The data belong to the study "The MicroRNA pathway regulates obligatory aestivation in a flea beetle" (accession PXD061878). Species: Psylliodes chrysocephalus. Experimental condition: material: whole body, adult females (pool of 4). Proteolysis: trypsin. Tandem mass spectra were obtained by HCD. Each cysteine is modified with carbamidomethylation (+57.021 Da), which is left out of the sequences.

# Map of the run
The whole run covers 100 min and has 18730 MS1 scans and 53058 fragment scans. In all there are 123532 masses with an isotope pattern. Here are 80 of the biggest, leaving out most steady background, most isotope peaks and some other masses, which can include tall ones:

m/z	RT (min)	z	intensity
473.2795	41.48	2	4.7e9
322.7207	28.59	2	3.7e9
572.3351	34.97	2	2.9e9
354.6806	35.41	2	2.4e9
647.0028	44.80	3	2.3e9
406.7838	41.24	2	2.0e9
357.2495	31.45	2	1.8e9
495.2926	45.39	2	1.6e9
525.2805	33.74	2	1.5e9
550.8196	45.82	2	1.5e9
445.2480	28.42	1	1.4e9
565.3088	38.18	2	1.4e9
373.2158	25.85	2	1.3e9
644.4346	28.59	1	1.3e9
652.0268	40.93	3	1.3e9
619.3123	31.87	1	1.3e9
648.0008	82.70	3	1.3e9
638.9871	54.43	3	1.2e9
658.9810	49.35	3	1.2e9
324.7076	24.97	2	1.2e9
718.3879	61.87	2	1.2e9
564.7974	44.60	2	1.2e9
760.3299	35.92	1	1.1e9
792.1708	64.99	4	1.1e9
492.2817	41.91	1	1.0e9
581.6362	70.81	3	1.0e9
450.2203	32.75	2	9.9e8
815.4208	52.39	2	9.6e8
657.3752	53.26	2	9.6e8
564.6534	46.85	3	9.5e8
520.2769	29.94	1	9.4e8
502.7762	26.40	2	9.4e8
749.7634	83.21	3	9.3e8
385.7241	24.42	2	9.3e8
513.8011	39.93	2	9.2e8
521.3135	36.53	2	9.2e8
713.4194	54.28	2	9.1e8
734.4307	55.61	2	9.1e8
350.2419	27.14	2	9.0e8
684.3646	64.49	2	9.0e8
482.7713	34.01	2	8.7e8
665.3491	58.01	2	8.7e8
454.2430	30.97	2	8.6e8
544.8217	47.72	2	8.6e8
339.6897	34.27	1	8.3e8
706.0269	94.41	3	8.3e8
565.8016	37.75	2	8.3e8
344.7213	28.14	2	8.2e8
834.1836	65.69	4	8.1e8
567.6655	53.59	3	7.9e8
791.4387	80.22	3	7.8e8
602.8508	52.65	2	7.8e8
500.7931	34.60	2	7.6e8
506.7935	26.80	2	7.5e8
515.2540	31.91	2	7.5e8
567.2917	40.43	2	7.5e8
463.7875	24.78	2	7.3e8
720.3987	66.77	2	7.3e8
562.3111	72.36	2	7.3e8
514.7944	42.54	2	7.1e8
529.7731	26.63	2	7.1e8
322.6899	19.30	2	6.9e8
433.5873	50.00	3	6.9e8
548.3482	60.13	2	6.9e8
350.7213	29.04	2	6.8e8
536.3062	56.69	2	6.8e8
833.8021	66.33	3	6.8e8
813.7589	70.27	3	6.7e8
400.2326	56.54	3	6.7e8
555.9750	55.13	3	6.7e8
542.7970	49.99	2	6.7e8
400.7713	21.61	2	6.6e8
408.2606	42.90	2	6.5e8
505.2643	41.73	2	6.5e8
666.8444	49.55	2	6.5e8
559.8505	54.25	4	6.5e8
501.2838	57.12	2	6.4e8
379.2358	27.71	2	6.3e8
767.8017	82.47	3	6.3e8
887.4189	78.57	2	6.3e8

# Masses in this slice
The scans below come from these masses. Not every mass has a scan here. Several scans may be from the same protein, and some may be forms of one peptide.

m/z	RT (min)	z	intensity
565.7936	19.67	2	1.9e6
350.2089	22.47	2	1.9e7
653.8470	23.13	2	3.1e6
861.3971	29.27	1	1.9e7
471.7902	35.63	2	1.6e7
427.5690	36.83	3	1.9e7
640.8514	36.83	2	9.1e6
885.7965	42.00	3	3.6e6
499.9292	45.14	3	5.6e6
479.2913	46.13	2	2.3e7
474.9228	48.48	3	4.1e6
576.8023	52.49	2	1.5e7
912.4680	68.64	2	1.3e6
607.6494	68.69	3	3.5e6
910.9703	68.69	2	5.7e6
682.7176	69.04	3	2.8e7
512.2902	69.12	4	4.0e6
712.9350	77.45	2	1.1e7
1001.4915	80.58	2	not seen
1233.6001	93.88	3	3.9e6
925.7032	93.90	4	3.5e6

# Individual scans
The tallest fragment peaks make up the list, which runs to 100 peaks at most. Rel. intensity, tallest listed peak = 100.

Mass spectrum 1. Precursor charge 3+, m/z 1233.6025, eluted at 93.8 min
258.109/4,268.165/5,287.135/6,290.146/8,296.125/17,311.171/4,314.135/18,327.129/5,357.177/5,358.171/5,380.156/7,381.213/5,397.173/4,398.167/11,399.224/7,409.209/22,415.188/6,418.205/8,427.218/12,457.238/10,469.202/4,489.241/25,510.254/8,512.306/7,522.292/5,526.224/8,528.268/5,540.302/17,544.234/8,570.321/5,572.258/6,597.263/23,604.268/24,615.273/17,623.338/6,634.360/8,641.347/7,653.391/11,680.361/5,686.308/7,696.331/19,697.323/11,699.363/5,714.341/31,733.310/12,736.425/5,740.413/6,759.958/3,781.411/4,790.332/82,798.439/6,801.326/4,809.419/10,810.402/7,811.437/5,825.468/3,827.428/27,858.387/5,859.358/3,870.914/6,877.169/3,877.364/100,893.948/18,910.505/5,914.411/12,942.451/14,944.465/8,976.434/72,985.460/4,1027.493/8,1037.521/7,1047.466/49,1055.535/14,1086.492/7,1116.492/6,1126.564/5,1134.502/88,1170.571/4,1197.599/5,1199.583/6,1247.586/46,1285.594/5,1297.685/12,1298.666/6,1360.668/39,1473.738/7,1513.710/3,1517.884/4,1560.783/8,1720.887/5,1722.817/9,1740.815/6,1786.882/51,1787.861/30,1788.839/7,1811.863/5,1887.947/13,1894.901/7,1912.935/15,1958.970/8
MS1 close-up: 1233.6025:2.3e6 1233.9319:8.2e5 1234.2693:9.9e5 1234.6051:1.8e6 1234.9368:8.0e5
Leading candidate: EQSAQAVIDIDDLDNLATPESILLSAVSGEDAQDR, almost certain
Ions assigned: 258.11 = b2 | 287.14 = int. QSA | 290.15 = y2 | 296.13 = int. PES-18 | 314.14 = int. PES | 327.13 = b3-18 | 358.17 = int. SAQA | 398.17 = b4-18 | 399.22 = int. AVID | 418.21 = y3 | 427.22 = int. PESI | 489.24 = y4 | 526.22 = b5-18 | 540.30 = int. PESIL | 544.23 = b5 | 597.26 = b6-18 | 604.27 = y5 | 615.27 = b6 | 653.39 = int. PESILL | 696.33 = b7-18 | 697.32 = b7-17 | 714.34 = b7 | 733.31 = y6 | 790.33 = y7 | 809.42 = b8-18 | 810.40 = b8-17 | 827.43 = b8 | 859.36 = y8-18 | 877.36 = y8 | 893.95 = y17^2 | 942.45 = b9 | 944.47 = y18^2 | 976.43 = y9 | 1037.52 = b10-18 | 1047.47 = y10 | 1055.54 = b10 | 1116.49 = y11-18 | 1134.50 = y11 | 1170.57 = b11 | 1247.59 = y12 | 1285.59 = b12 | 1360.67 = y13 | 1473.74 = y14 | 1513.71 = b14 | 1560.78 = y15 | 1722.82 = b16-18 | 1740.82 = b16 | 1786.88 = y17 | 1811.86 = b17 | 1887.95 = y18 | 1894.90 = b18-18 | 1958.97 = y19

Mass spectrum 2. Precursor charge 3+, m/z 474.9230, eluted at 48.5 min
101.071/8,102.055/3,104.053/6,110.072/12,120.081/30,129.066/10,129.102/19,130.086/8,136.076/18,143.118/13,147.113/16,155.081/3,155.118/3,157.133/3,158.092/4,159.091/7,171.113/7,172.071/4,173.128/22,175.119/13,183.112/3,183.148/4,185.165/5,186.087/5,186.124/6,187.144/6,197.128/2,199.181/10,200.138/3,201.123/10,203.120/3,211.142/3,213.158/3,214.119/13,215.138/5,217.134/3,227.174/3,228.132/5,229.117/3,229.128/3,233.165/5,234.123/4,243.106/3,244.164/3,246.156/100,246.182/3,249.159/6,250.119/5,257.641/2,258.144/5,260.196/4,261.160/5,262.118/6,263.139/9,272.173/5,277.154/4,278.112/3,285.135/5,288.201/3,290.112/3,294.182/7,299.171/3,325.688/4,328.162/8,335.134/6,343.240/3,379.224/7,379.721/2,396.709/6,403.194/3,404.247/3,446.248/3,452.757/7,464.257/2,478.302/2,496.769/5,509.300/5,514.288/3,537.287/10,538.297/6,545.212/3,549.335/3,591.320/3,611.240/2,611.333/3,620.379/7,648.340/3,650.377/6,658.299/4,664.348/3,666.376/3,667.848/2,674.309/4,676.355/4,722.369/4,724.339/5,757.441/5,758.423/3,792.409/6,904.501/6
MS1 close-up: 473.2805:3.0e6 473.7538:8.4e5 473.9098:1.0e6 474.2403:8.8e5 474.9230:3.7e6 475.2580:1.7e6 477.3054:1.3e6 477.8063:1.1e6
Leading candidate: AGNYLFHAAALFK, almost certain
Ions assigned: 101.07 = a2 | 110.07 = H immonium | 120.08 = F immonium | 129.07 = b2 | 129.10 = y1-18 | 130.09 = y1-17 | 136.08 = Y immonium | 147.11 = y1 | 214.12 = int. AAA | 243.11 = b3 | 277.15 = y2-17 | 294.18 = y2 | 335.13 = int. GNY | 379.22 = y7^2 | 452.76 = y8^2 | 478.30 = y4 | 509.30 = y9^2 | 549.34 = y5 | 620.38 = y6 | 667.85 = y12-17^2 | 676.36 = y12^2 | 757.44 = y7 | 904.50 = y8

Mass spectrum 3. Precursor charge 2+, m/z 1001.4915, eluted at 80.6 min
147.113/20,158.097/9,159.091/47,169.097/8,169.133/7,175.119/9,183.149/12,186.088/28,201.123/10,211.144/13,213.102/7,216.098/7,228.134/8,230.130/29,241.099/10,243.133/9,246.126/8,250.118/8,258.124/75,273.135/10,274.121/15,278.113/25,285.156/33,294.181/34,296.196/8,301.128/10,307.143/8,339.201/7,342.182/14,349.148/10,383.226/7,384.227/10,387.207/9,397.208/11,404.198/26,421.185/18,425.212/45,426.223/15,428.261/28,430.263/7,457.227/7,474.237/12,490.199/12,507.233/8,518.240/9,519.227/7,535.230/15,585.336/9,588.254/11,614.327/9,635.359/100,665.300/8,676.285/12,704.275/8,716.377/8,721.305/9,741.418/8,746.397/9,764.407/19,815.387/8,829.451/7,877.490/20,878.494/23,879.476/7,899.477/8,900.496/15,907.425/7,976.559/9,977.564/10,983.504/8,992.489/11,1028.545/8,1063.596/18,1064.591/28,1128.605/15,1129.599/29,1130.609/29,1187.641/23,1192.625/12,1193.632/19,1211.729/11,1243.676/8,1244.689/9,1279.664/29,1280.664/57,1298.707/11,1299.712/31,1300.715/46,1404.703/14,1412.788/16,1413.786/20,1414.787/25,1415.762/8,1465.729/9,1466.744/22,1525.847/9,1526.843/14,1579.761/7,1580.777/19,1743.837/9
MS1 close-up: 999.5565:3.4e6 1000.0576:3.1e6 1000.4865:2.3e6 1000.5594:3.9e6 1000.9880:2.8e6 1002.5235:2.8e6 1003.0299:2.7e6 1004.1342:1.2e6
Leading candidate: WAYNWSESVLEPIMFK isolated at M+2, almost certain
Ions assigned: 147.11 = y1 | 159.09 = W immonium | 230.13 = a2 | 258.12 = b2 | 294.18 = y2 | 342.18 = int. PIM | 349.15 = int. AYN | 421.19 = b3 | 507.23 = a4 | 535.23 = b4 | 635.36 = y5 | 704.28 = b5-17 | 721.31 = b5 | 746.40 = y6-18 | 764.41 = y6 | 877.49 = y7 | 878.49 = y7 iso1 | 976.56 = y8 | 977.56 = y8 iso1 | 1063.60 = y9 | 1064.59 = y9 iso1 | 1192.63 = y10 | 1193.63 = y10 iso1 | 1279.66 = y11 | 1280.66 = y11 iso1 | 1465.73 = y12 | 1466.74 = y12 iso1 | 1579.76 = y13 | 1580.78 = y13 iso1

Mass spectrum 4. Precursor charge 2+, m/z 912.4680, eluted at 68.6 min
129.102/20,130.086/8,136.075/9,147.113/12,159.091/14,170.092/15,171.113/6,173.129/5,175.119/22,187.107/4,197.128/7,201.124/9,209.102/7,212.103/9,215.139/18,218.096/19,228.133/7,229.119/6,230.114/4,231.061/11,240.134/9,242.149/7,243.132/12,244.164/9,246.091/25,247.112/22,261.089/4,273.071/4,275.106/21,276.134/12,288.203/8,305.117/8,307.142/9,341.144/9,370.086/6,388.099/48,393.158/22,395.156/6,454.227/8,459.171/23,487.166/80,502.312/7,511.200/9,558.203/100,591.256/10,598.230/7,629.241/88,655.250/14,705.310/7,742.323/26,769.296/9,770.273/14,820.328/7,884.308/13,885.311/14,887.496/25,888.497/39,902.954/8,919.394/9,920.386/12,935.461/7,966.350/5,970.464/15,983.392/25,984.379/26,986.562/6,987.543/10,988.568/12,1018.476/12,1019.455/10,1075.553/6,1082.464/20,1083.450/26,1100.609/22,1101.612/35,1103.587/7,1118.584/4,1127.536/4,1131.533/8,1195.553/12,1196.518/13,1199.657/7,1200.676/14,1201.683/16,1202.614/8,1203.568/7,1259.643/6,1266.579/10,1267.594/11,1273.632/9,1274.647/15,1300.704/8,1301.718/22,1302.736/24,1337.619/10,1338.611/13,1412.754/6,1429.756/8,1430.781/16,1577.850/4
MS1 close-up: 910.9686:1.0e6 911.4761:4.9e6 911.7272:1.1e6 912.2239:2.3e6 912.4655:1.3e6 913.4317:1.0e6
Leading candidate: NMFQTVN(+0.98)VGSLENVIR isolated at M+2, about even; alternatively NMFQ(+0.98)TVNVGSLENVIR isolated at M+2, less likely
Ions assigned, taking the likeliest candidate: 175.12 = y1 | 218.10 = a2 | 246.09 = b2 | 288.20 = y2 | 393.16 = b3 | 887.50 = y8 | 888.50 = y8 iso1 | 902.95 = p-17^2 | 986.56 = y9 | 1200.68 = y11 | 1201.68 = y11 iso1 | 1301.72 = y12 | 1412.75 = y13-17 | 1429.76 = y13

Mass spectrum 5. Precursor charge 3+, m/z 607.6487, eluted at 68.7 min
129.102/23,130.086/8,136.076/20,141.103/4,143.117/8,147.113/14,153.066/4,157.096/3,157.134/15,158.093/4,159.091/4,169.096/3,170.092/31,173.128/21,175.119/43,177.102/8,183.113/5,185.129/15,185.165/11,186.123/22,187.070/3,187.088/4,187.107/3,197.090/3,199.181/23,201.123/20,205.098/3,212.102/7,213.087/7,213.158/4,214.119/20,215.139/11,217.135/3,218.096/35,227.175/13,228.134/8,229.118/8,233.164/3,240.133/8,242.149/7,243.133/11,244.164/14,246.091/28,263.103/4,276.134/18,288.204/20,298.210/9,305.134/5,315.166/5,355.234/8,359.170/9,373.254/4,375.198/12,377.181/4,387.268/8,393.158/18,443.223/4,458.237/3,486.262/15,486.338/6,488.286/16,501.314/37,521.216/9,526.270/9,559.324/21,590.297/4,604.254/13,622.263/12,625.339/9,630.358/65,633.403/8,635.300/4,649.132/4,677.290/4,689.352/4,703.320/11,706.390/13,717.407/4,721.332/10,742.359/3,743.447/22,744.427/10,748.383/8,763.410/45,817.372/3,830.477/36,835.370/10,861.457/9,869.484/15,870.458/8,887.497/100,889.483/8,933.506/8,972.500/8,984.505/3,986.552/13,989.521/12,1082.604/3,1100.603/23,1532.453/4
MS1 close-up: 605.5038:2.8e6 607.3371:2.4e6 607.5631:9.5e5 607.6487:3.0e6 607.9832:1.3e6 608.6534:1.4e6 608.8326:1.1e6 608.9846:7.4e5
Leading candidate: NMFQTVNVGSLENVIR, almost certain
Ions assigned: 129.10 = int. VG-28 | 157.10 = int. VG | 158.09 = y1-17 | 173.13 = int. TV-28 | 175.12 = y1 | 183.11 = int. TV-18 | 185.17 = int. VI-28 | 186.12 = int. VN-28 | 201.12 = int. TV | 213.16 = int. VI | 214.12 = int. VN | 215.14 = int. LE-28 | 218.10 = a2 | 243.13 = int. LE | 246.09 = b2 | 276.13 = int. FQ | 288.20 = y2 | 315.17 = int. TVN | 359.17 = int. FQT-18 | 377.18 = int. FQT | 387.27 = y3 | 393.16 = b3 | 443.22 = int. QTVN | 501.31 = y4 | 521.22 = b4 | 604.25 = b5-18 | 622.26 = b5 | 630.36 = y5 | 703.32 = b6-18 | 706.39 = y13-17^2 | 721.33 = b6 | 743.45 = y6 | 817.37 = b7-18 | 830.48 = y7 | 835.37 = b7 | 869.48 = y8-18 | 870.46 = y8-17 | 887.50 = y8 | 986.55 = y9 | 1082.60 = y10-18 | 1100.60 = y10

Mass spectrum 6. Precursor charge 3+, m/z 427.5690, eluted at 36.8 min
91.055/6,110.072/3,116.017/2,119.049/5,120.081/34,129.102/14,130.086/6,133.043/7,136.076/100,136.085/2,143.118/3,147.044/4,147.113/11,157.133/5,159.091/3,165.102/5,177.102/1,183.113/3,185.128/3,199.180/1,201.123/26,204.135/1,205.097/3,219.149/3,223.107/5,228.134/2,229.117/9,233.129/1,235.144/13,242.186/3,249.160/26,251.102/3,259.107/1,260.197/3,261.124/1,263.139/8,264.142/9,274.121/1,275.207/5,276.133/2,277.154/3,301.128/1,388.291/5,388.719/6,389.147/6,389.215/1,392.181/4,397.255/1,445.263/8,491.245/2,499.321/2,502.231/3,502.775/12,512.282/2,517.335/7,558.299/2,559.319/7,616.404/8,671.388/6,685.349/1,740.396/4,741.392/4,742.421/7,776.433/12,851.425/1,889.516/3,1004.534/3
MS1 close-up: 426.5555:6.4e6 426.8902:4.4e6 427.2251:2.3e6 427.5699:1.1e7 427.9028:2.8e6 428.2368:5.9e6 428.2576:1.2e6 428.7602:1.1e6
Leading candidate: YLDLCVELKK, almost certain
Ions assigned: 129.10 = y1-18 | 130.09 = y1-17 | 133.04 = C(cam) immonium | 136.08 = Y immonium | 147.11 = y1 | 201.12 = int. LD-28 | 229.12 = int. LD | 242.19 = int. LK | 249.16 = a2 | 274.12 = int. LC | 275.21 = y2 | 277.15 = b2 | 388.29 = y3 | 388.72 = y6^2 | 389.15 = int. DLC | 392.18 = b3 | 445.26 = y7^2 | 499.32 = y4-18 | 502.23 = int. LDLC | 502.78 = y8^2 | 517.34 = y4 | 559.32 = y9^2 | 616.40 = y5 | 776.43 = y6 | 889.52 = y7 | 1004.53 = y8

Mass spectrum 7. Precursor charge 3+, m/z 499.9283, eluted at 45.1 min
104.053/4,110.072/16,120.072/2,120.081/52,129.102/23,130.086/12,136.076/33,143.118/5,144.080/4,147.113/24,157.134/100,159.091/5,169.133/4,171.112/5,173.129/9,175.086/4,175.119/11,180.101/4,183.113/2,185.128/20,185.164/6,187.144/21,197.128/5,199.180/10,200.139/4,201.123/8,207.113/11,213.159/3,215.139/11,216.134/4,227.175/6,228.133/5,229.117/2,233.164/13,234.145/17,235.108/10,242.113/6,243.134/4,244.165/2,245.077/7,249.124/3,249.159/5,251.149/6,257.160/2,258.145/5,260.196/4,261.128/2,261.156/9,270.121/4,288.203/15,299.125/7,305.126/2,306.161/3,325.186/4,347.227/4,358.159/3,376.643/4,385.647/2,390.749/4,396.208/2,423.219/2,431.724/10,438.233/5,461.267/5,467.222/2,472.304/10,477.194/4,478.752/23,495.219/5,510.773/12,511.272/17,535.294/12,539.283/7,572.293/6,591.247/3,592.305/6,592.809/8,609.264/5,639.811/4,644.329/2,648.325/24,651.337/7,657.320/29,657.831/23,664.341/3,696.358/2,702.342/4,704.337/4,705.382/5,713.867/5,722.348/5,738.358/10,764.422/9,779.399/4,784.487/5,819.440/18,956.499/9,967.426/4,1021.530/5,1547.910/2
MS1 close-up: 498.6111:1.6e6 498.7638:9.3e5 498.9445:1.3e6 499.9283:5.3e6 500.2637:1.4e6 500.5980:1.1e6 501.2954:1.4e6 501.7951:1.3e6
Leading candidate: AIEDIHNLMNLSK, almost certain
Ions assigned: 104.05 = M immonium | 110.07 = H immonium | 129.10 = y1-18 | 130.09 = y1-17 | 147.11 = y1 | 157.13 = a2 | 185.13 = b2 | 216.13 = y2-18 | 234.15 = y2 | 347.23 = y3 | 358.16 = int. IED | 461.27 = y4 | 478.75 = y8^2 | 495.22 = int. EDIH | 535.29 = y9^2 | 592.31 = y5 | 592.81 = y10^2 | 648.33 = y11-18^2 | 657.32 = y11^2 | 713.87 = y12^2 | 819.44 = y7 | 956.50 = y8

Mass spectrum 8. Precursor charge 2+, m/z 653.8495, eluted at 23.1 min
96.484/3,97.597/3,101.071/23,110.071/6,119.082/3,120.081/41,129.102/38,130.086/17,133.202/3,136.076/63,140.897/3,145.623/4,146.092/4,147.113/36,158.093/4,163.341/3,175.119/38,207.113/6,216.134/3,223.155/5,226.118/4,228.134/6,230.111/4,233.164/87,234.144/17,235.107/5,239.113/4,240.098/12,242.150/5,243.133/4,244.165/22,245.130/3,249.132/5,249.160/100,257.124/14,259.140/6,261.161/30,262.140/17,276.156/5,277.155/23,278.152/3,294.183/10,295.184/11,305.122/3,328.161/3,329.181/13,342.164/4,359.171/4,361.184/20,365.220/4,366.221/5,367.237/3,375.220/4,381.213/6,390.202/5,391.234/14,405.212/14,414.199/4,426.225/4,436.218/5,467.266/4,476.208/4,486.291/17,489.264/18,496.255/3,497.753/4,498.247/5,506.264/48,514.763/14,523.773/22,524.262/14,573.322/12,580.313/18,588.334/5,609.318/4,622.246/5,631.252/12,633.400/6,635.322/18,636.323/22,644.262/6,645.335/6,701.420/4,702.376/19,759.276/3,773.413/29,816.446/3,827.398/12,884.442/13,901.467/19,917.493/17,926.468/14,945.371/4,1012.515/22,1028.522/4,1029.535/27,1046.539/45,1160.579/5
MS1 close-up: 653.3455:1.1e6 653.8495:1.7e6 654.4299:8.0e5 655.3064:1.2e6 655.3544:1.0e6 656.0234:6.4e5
Leading candidate: FIETDKSPLEK, almost certain
Ions assigned: 120.08 = F immonium | 129.10 = y1-18 | 130.09 = y1-17 | 147.11 = y1 | 233.16 = a2 | 261.16 = b2 | 276.16 = y2 | 359.17 = b6-17^2 | 390.20 = b3 | 486.29 = y4 | 514.76 = y9-18^2 | 523.77 = y9^2 | 573.32 = y5 | 580.31 = y10^2 | 645.34 = p-17^2 | 701.42 = y6 | 816.45 = y7 | 917.49 = y8 | 1028.52 = y9-18 | 1046.54 = y9 | 1160.58 = b10

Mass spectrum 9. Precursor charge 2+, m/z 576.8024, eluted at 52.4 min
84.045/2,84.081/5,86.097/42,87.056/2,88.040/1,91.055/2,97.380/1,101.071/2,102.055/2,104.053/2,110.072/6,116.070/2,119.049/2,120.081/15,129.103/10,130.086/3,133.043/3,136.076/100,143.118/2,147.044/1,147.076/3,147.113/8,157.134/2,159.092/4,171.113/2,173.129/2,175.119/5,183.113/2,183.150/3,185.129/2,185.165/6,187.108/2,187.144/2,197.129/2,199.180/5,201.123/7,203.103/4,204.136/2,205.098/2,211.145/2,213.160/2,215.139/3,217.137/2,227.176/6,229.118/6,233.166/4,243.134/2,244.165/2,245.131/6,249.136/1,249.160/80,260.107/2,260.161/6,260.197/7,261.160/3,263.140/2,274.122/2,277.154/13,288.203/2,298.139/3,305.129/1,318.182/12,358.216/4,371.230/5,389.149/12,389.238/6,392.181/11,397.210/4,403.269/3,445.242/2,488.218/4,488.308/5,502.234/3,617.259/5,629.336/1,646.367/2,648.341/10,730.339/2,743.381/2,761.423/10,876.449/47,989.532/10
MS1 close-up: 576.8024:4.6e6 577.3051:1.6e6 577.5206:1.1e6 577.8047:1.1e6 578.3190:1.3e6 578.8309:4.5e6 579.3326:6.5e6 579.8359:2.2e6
Compared with scan 6, this peptide measures about 128.09 Da lighter. The peaks in common include that scan's b2, b3 and y1. Shifted by that mass: that scan's y3 to 260.20 (y2 here), y4 to 389.24 (y3 here), y5 to 488.31 (y4 here), y6 to 648.34 (y5 here), y7 to 761.42 (y6 here).
Leading candidate: YLDLCVELK, almost certain
Ions assigned: 84.05 = E-18 immonium | 84.08 = K-17 immonium | 86.10 = L/I immonium | 88.04 = D immonium | 102.06 = E immonium | 129.10 = y1-18 | 130.09 = y1-17 | 133.04 = C(cam) immonium | 136.08 = Y immonium | 147.11 = y1 | 201.12 = int. LD-28 | 215.14 = int. EL-28 | 229.12 = int. LD | 243.13 = int. EL | 249.16 = a2 | 260.11 = int. CV | 260.20 = y2 | 274.12 = int. LC | 277.15 = b2 | 371.23 = y3-18 | 389.15 = int. DLC | 389.24 = y3 | 392.18 = b3 | 488.22 = int. DLCV | 488.31 = y4 | 502.23 = int. LDLC | 648.34 = y5 | 761.42 = y6 | 876.45 = y7 | 989.53 = y8

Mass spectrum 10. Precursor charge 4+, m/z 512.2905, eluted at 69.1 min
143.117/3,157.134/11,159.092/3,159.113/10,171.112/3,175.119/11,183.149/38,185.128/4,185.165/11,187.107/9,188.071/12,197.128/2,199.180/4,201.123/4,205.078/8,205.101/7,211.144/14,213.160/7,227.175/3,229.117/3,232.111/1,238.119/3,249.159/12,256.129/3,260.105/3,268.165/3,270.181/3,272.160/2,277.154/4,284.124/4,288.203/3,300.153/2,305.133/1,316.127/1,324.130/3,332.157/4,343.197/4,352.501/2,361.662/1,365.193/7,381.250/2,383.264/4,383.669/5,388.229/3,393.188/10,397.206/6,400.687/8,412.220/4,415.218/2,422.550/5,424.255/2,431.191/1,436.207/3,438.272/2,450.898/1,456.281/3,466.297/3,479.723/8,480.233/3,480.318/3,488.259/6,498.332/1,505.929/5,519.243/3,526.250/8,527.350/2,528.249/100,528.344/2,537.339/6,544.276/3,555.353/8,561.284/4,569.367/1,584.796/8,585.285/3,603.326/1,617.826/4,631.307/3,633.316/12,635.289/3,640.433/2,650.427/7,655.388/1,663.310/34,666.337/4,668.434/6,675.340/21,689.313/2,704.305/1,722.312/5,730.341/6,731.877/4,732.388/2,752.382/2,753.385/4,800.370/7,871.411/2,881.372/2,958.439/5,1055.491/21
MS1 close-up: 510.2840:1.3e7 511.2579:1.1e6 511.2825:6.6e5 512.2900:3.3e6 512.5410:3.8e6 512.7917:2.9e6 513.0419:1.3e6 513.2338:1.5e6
Leading candidate: VLIATLGIPLPSAHPEFDR, almost certain
Ions assigned: 143.12 = int. LG-28 | 157.13 = int. IA-28 | 171.11 = int. LG | 175.12 = y1 | 183.15 = int. IP-28 | 185.13 = int. IA | 185.17 = a2 | 199.18 = int. LI-28 | 211.14 = int. IP | 213.16 = b2 | 227.18 = int. LI | 238.12 = int. PSA-18 | 256.13 = int. PSA | 268.17 = int. GIP | 272.16 = int. TLG | 332.16 = y5^2 | 343.20 = int. ATLG | 352.50 = y9^3 | 381.25 = int. LGIP | 393.19 = int. PSAH | 400.69 = y6^2 | 422.55 = y11^3 | 436.21 = y7^2 | 479.72 = y8^2 | 480.32 = b5-18 | 498.33 = b5 | 519.24 = y9-18^2 | 528.25 = y9^2 | 584.80 = y10^2 | 603.33 = int. PLPSAH | 633.32 = y11^2 | 650.43 = b7-18 | 663.31 = y5 | 668.43 = b7 | 800.37 = y6 | 871.41 = y7 | 958.44 = y8 | 1055.49 = y9

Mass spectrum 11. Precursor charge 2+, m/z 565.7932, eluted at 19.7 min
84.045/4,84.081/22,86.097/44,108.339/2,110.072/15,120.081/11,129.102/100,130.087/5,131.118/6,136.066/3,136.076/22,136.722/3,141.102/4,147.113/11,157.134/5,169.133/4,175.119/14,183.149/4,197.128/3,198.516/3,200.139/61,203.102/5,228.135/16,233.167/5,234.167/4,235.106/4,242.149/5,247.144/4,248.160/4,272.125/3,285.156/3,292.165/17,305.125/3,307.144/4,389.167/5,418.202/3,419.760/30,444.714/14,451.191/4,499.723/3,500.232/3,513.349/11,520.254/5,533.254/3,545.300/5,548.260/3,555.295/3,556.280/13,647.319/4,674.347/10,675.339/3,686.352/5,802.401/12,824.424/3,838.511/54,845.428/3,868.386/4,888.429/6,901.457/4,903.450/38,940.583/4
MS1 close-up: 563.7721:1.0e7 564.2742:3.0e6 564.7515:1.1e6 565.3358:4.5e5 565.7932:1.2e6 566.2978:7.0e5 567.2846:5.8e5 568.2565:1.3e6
Leading candidate: NITQEELQR, highly likely
Ions assigned: 84.05 = E-18 immonium | 86.10 = L/I immonium | 175.12 = y1 | 200.14 = a2 | 228.14 = b2 | 500.23 = int. QEEL | 545.30 = y4 | 674.35 = y5 | 802.40 = y6 | 903.45 = y7

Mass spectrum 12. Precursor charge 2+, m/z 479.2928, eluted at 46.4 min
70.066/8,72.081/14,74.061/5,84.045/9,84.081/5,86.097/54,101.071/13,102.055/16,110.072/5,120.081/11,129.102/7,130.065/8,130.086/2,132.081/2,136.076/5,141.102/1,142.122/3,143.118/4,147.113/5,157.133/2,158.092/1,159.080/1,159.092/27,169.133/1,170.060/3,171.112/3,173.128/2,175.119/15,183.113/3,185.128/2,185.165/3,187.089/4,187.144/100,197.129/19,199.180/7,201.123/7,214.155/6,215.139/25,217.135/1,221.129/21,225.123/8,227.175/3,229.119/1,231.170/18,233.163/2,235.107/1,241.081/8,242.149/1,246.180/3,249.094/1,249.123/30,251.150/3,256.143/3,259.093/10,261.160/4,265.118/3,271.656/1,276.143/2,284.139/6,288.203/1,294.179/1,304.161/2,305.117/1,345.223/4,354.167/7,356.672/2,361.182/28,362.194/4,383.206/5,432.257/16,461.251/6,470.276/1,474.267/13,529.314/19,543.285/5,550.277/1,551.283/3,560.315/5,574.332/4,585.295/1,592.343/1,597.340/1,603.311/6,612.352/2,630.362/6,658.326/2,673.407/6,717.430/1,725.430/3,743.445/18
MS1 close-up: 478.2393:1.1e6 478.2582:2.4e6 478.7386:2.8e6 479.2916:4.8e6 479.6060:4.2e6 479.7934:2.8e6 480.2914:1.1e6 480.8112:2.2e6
Leading candidate: TILTPWVK, almost certain
Ions assigned: 70.07 = P immonium | 72.08 = V immonium | 74.06 = a1 | 84.08 = K-17 immonium | 86.10 = L/I immonium | 129.10 = y1-18 | 130.09 = y1-17 | 147.11 = y1 | 159.09 = W immonium | 187.14 = a2 | 197.13 = b2-18 | 199.18 = int. IL-28 | 215.14 = b2 | 227.18 = int. IL | 246.18 = y2 | 256.14 = int. PW-28 | 284.14 = int. PW | 383.21 = int. PWV | 432.26 = y3 | 529.31 = y4 | 612.35 = y5-18 | 630.36 = y5 | 725.43 = y6-18 | 743.45 = y6

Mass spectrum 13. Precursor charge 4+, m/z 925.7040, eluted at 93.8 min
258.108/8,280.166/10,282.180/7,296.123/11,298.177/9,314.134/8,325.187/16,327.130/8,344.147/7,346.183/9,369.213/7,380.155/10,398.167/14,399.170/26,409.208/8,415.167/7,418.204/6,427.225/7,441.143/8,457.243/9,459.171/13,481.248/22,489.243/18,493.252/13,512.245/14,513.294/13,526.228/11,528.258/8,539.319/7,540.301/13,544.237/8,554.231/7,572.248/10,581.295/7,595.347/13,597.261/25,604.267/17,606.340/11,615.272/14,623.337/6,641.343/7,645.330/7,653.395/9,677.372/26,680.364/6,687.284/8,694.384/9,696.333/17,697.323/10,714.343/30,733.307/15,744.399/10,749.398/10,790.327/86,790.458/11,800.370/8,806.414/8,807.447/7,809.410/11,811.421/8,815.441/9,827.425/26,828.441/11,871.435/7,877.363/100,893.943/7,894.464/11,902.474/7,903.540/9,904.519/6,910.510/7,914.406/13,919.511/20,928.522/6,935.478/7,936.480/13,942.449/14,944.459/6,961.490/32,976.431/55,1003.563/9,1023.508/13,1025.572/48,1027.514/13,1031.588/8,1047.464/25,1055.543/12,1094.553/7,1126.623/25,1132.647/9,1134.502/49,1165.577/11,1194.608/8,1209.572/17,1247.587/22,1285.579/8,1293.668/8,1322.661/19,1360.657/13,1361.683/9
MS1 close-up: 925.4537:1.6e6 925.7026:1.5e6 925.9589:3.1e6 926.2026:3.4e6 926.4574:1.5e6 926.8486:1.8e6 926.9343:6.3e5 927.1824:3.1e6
Leading candidate: EQSAQAVIDIDDLDNLATPESILLSAVSGEDAQDR isolated at M+1, highly likely
Ions assigned: 258.11 = b2 | 296.12 = int. PES-18 | 314.13 = int. PES | 327.13 = b3-18 | 344.15 = int. DID | 398.17 = b4-18 | 418.20 = y3 | 459.17 = int. DIDD | 489.24 = y4 | 526.23 = b5-18 | 540.30 = int. PESIL | 544.24 = b5 | 597.26 = b6-18 | 604.27 = y5 | 615.27 = b6 | 696.33 = b7-18 | 697.32 = b7-17 | 714.34 = b7 | 733.31 = y6 | 790.33 = y7 | 809.41 = b8-18 | 827.43 = b8 | 877.36 = y8 | 893.94 = y17^2 | 935.48 = y18-18^2 | 942.45 = b9 | 944.46 = y18^2 | 976.43 = y9 | 1027.51 = y20-18^2 | 1047.46 = y10 | 1055.54 = b10 | 1134.50 = y11 | 1247.59 = y12 | 1285.58 = b12 | 1360.66 = y13

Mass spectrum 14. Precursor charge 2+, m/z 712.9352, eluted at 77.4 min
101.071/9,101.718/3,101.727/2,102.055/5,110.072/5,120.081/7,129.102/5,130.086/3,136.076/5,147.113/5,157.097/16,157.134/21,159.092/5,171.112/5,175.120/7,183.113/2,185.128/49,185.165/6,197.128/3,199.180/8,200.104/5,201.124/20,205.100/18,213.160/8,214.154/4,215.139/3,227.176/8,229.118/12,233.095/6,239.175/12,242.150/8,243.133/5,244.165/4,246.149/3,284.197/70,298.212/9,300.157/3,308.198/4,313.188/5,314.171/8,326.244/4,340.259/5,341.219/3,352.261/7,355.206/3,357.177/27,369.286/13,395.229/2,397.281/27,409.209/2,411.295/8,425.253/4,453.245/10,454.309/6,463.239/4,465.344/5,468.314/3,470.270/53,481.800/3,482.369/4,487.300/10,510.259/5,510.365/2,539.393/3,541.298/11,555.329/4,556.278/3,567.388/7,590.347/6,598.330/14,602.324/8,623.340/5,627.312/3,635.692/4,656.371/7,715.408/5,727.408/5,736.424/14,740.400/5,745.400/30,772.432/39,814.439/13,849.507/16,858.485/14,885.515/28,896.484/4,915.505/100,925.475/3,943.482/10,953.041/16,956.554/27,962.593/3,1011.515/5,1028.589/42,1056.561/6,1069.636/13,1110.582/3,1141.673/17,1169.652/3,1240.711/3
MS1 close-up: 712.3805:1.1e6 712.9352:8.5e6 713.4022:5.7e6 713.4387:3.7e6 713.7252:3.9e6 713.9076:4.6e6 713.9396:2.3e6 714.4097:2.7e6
Leading candidate: LAVLLGLFQPPTR, almost certain
Ions assigned: 101.07 = Q immonium | 120.08 = F immonium | 157.13 = a2 | 171.11 = int. AV | 175.12 = y1 | 185.13 = b2 | 185.17 = int. VL-28 | 199.18 = int. LL-28 | 213.16 = int. VL | 227.18 = int. LL | 284.20 = b3 | 326.24 = int. VLL | 355.21 = y3-18 | 369.29 = a4 | 397.28 = b4 | 453.25 = y4-17 | 470.27 = y4 | 482.37 = a5 | 510.37 = b5 | 539.39 = a6 | 567.39 = b6 | 598.33 = y5 | 745.40 = y6 | 858.49 = y7 | 915.51 = y8 | 1028.59 = y9 | 1141.67 = y10
Probably co-isolated: DIQLALGLDLQAR, 2+, precursor 713.41. Ions: 229.12 = b2 | 357.18 = b3 | 487.30 = y4 | 541.30 = b5 | 602.32 = y5 | 715.41 = y6 | 772.43 = y7 | 885.52 = y8 | 956.55 = y9 | 1069.64 = y10

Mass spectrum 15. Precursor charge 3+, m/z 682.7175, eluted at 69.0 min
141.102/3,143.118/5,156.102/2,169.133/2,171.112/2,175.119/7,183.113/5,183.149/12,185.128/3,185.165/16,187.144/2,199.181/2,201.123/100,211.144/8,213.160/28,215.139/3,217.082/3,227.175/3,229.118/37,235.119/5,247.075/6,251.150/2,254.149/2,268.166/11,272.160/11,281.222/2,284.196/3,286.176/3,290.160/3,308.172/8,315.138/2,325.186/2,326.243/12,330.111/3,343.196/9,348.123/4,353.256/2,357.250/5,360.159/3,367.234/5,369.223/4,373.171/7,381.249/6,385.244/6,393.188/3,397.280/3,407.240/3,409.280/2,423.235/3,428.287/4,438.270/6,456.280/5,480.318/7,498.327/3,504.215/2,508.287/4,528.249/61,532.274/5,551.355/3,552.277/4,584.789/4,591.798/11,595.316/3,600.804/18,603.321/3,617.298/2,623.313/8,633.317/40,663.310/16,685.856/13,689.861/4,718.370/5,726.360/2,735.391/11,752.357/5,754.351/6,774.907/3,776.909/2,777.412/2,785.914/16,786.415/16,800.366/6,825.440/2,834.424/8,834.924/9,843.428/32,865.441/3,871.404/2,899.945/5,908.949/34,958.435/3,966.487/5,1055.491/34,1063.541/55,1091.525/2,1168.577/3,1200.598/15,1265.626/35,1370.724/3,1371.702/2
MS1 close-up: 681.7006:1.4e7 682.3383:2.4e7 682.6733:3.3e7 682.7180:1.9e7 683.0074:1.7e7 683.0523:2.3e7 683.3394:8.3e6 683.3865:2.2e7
Same neutral mass as scan 10, in a different charge state and at about the same time. Recurring here: scan 10's y5, y6, y7, y8, y9, y9^2, y10^2 and y11^2.
Leading candidate: VLIATLGIPLPSAHPEFDR, almost certain
Ions assigned: 175.12 = y1 | 185.17 = a2 | 213.16 = b2 | 254.15 = int. TLG-18 | 268.17 = int. GIP | 272.16 = int. TLG | 284.20 = int. LGI | 286.18 = int. IAT | 326.24 = b3 | 343.20 = int. ATLG | 381.25 = int. LGIP | 385.24 = int. TLGI | 393.19 = int. PSAH | 397.28 = b4 | 480.32 = b5-18 | 498.33 = b5 | 528.25 = y9^2 | 584.79 = y10^2 | 603.32 = int. PLPSAH | 633.32 = y11^2 | 663.31 = y5 | 689.86 = y12^2 | 718.37 = y13^2 | 774.91 = y14^2 | 800.37 = y6 | 825.44 = y15^2 | 871.40 = y7 | 958.44 = y8 | 1055.49 = y9 | 1168.58 = y10 | 1265.63 = y11
Probably co-isolated: DLMDTVGIHPTIAEEFTR, 3+, precursor 682.34. Ions: 229.12 = b2 | 360.16 = b3 | 423.24 = y3 | 552.28 = y4 | 752.36 = y6 | 865.44 = y7 | 966.49 = y8 | 1063.54 = y9 | 1200.60 = y10

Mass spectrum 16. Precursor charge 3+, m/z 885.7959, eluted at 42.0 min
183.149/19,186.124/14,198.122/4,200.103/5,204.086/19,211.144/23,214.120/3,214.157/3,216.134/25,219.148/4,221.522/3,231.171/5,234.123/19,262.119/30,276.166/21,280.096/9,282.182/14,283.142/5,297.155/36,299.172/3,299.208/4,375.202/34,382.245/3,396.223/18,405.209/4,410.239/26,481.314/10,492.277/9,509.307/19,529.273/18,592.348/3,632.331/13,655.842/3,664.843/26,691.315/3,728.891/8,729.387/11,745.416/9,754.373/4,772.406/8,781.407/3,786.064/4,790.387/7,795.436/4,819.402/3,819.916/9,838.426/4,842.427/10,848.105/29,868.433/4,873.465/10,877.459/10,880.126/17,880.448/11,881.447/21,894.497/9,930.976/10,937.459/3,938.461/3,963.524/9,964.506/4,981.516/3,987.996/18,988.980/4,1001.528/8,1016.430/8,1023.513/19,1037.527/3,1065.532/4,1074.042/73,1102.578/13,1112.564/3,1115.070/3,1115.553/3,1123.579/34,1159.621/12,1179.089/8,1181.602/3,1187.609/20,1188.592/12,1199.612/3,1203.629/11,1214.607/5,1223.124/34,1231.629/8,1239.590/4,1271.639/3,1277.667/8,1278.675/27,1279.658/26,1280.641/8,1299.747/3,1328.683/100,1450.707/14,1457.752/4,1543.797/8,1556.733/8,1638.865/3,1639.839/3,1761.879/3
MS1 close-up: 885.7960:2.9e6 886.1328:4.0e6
Leading candidate: LPAQVTANVSMSKPETQQLNLETR, almost certain
Ions assigned: 183.15 = a2 | 186.12 = int. NV-28 | 198.12 = int. SK-18 | 200.10 = int. AQ | 211.14 = b2 | 214.12 = int. NV | 216.13 = int. SK | 276.17 = y2 | 282.18 = b3 | 297.16 = int. PAQ | 299.17 = int. AQV | 382.25 = a4 | 396.22 = int. PAQV | 405.21 = y3 | 410.24 = b4 | 481.31 = a5 | 492.28 = b5-17 | 509.31 = b5 | 592.35 = b6-18 | 632.33 = y5 | 655.84 = b13-17^2 | 664.84 = y11^2 | 728.89 = y12^2 | 729.39 = y12^2 iso1 | 745.42 = y6 | 772.41 = y13^2 | 795.44 = b8 | 819.40 = b16-17^2 | 848.11 = y23^3 | 873.47 = y7 | 880.13 = p-17^3 | 881.45 = y15^2 | 894.50 = b9 | 930.98 = y16^2 | 963.52 = b10-18 | 964.51 = b10-17 | 988.00 = y17^2 | 1001.53 = y8 | 1023.51 = y18^2 | 1065.53 = y19-17^2 | 1074.04 = y19^2 | 1102.58 = y9 | 1112.56 = b11 | 1115.07 = y20-17^2 | 1123.58 = y20^2 | 1179.09 = y21-17^2 | 1181.60 = b12-18 | 1187.61 = y21^2 | 1199.61 = b12 | 1214.61 = y10-17 | 1223.12 = y22^2 | 1231.63 = y10 | 1271.64 = y23^2 | 1328.68 = y11 | 1543.80 = y13 | 1761.88 = y15

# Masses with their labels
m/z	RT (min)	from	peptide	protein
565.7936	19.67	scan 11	NITQEELQR	Eukaryotic translation initiation factor 3 subunit A (A0A9P0CN51)
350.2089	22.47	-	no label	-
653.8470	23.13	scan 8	FIETDKSPLEK	Eukaryotic translation initiation factor 3 subunit A (A0A9P0CN51)
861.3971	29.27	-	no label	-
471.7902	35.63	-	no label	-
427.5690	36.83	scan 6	YLDLCVELKK	Eukaryotic translation initiation factor 3 subunit A (A0A9P0CN51)
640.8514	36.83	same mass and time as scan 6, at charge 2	YLDLCVELKK	Eukaryotic translation initiation factor 3 subunit A (A0A9P0CN51)
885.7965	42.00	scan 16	LPAQVTANVSMSKPETQQLNLETR	Eukaryotic translation initiation factor 3 subunit A (A0A9P0CN51)
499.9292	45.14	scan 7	AIEDIHNLMNLSK	Eukaryotic translation initiation factor 3 subunit A (A0A9P0CN51)
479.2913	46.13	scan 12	TILTPWVK	Eukaryotic translation initiation factor 3 subunit A (A0A9P0CN51)
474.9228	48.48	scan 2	AGNYLFHAAALFK	Eukaryotic translation initiation factor 3 subunit A (A0A9P0CN51)
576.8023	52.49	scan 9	YLDLCVELK	Eukaryotic translation initiation factor 3 subunit A (A0A9P0CN51)
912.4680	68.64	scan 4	NMFQTVN(+0.98)VGSLENVIR isolated at M+2 (only a guess)	Eukaryotic translation initiation factor 3 subunit A (A0A9P0CN51), if the peptide is right
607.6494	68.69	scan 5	NMFQTVNVGSLENVIR	Eukaryotic translation initiation factor 3 subunit A (A0A9P0CN51)
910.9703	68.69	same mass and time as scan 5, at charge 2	NMFQTVNVGSLENVIR	Eukaryotic translation initiation factor 3 subunit A (A0A9P0CN51)
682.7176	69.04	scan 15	VLIATLGIPLPSAHPEFDR	Eukaryotic translation initiation factor 3 subunit A (A0A9P0CN51)
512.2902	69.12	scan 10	VLIATLGIPLPSAHPEFDR	Eukaryotic translation initiation factor 3 subunit A (A0A9P0CN51)
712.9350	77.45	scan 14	LAVLLGLFQPPTR	Eukaryotic translation initiation factor 3 subunit A (A0A9P0CN51)
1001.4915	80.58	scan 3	WAYNWSESVLEPIMFK isolated at M+2	Eukaryotic translation initiation factor 3 subunit A (A0A9P0CN51)
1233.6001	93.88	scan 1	EQSAQAVIDIDDLDNLATPESILLSAVSGEDAQDR	Eukaryotic translation initiation factor 3 subunit A (A0A9P0CN51)
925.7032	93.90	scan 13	EQSAQAVIDIDDLDNLATPESILLSAVSGEDAQDR isolated at M+1	Eukaryotic translation initiation factor 3 subunit A (A0A9P0CN51)

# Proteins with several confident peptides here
- Scans 1, 2, 3, 5, 6, 7, 8, 9, 10, 11, 12, 13, 14, 15 and 16: 13 peptides of Eukaryotic translation initiation factor 3 subunit A (PSYICH_LOCUS3804, A0A9P0CN51). These scans cover residues 40-65, 78-93, 108-142, 146-153, 213-236, 255-267, 289-301, 312-320, 325-354 and 358-370 of its 1152 residues. Scan 4 may belong here too.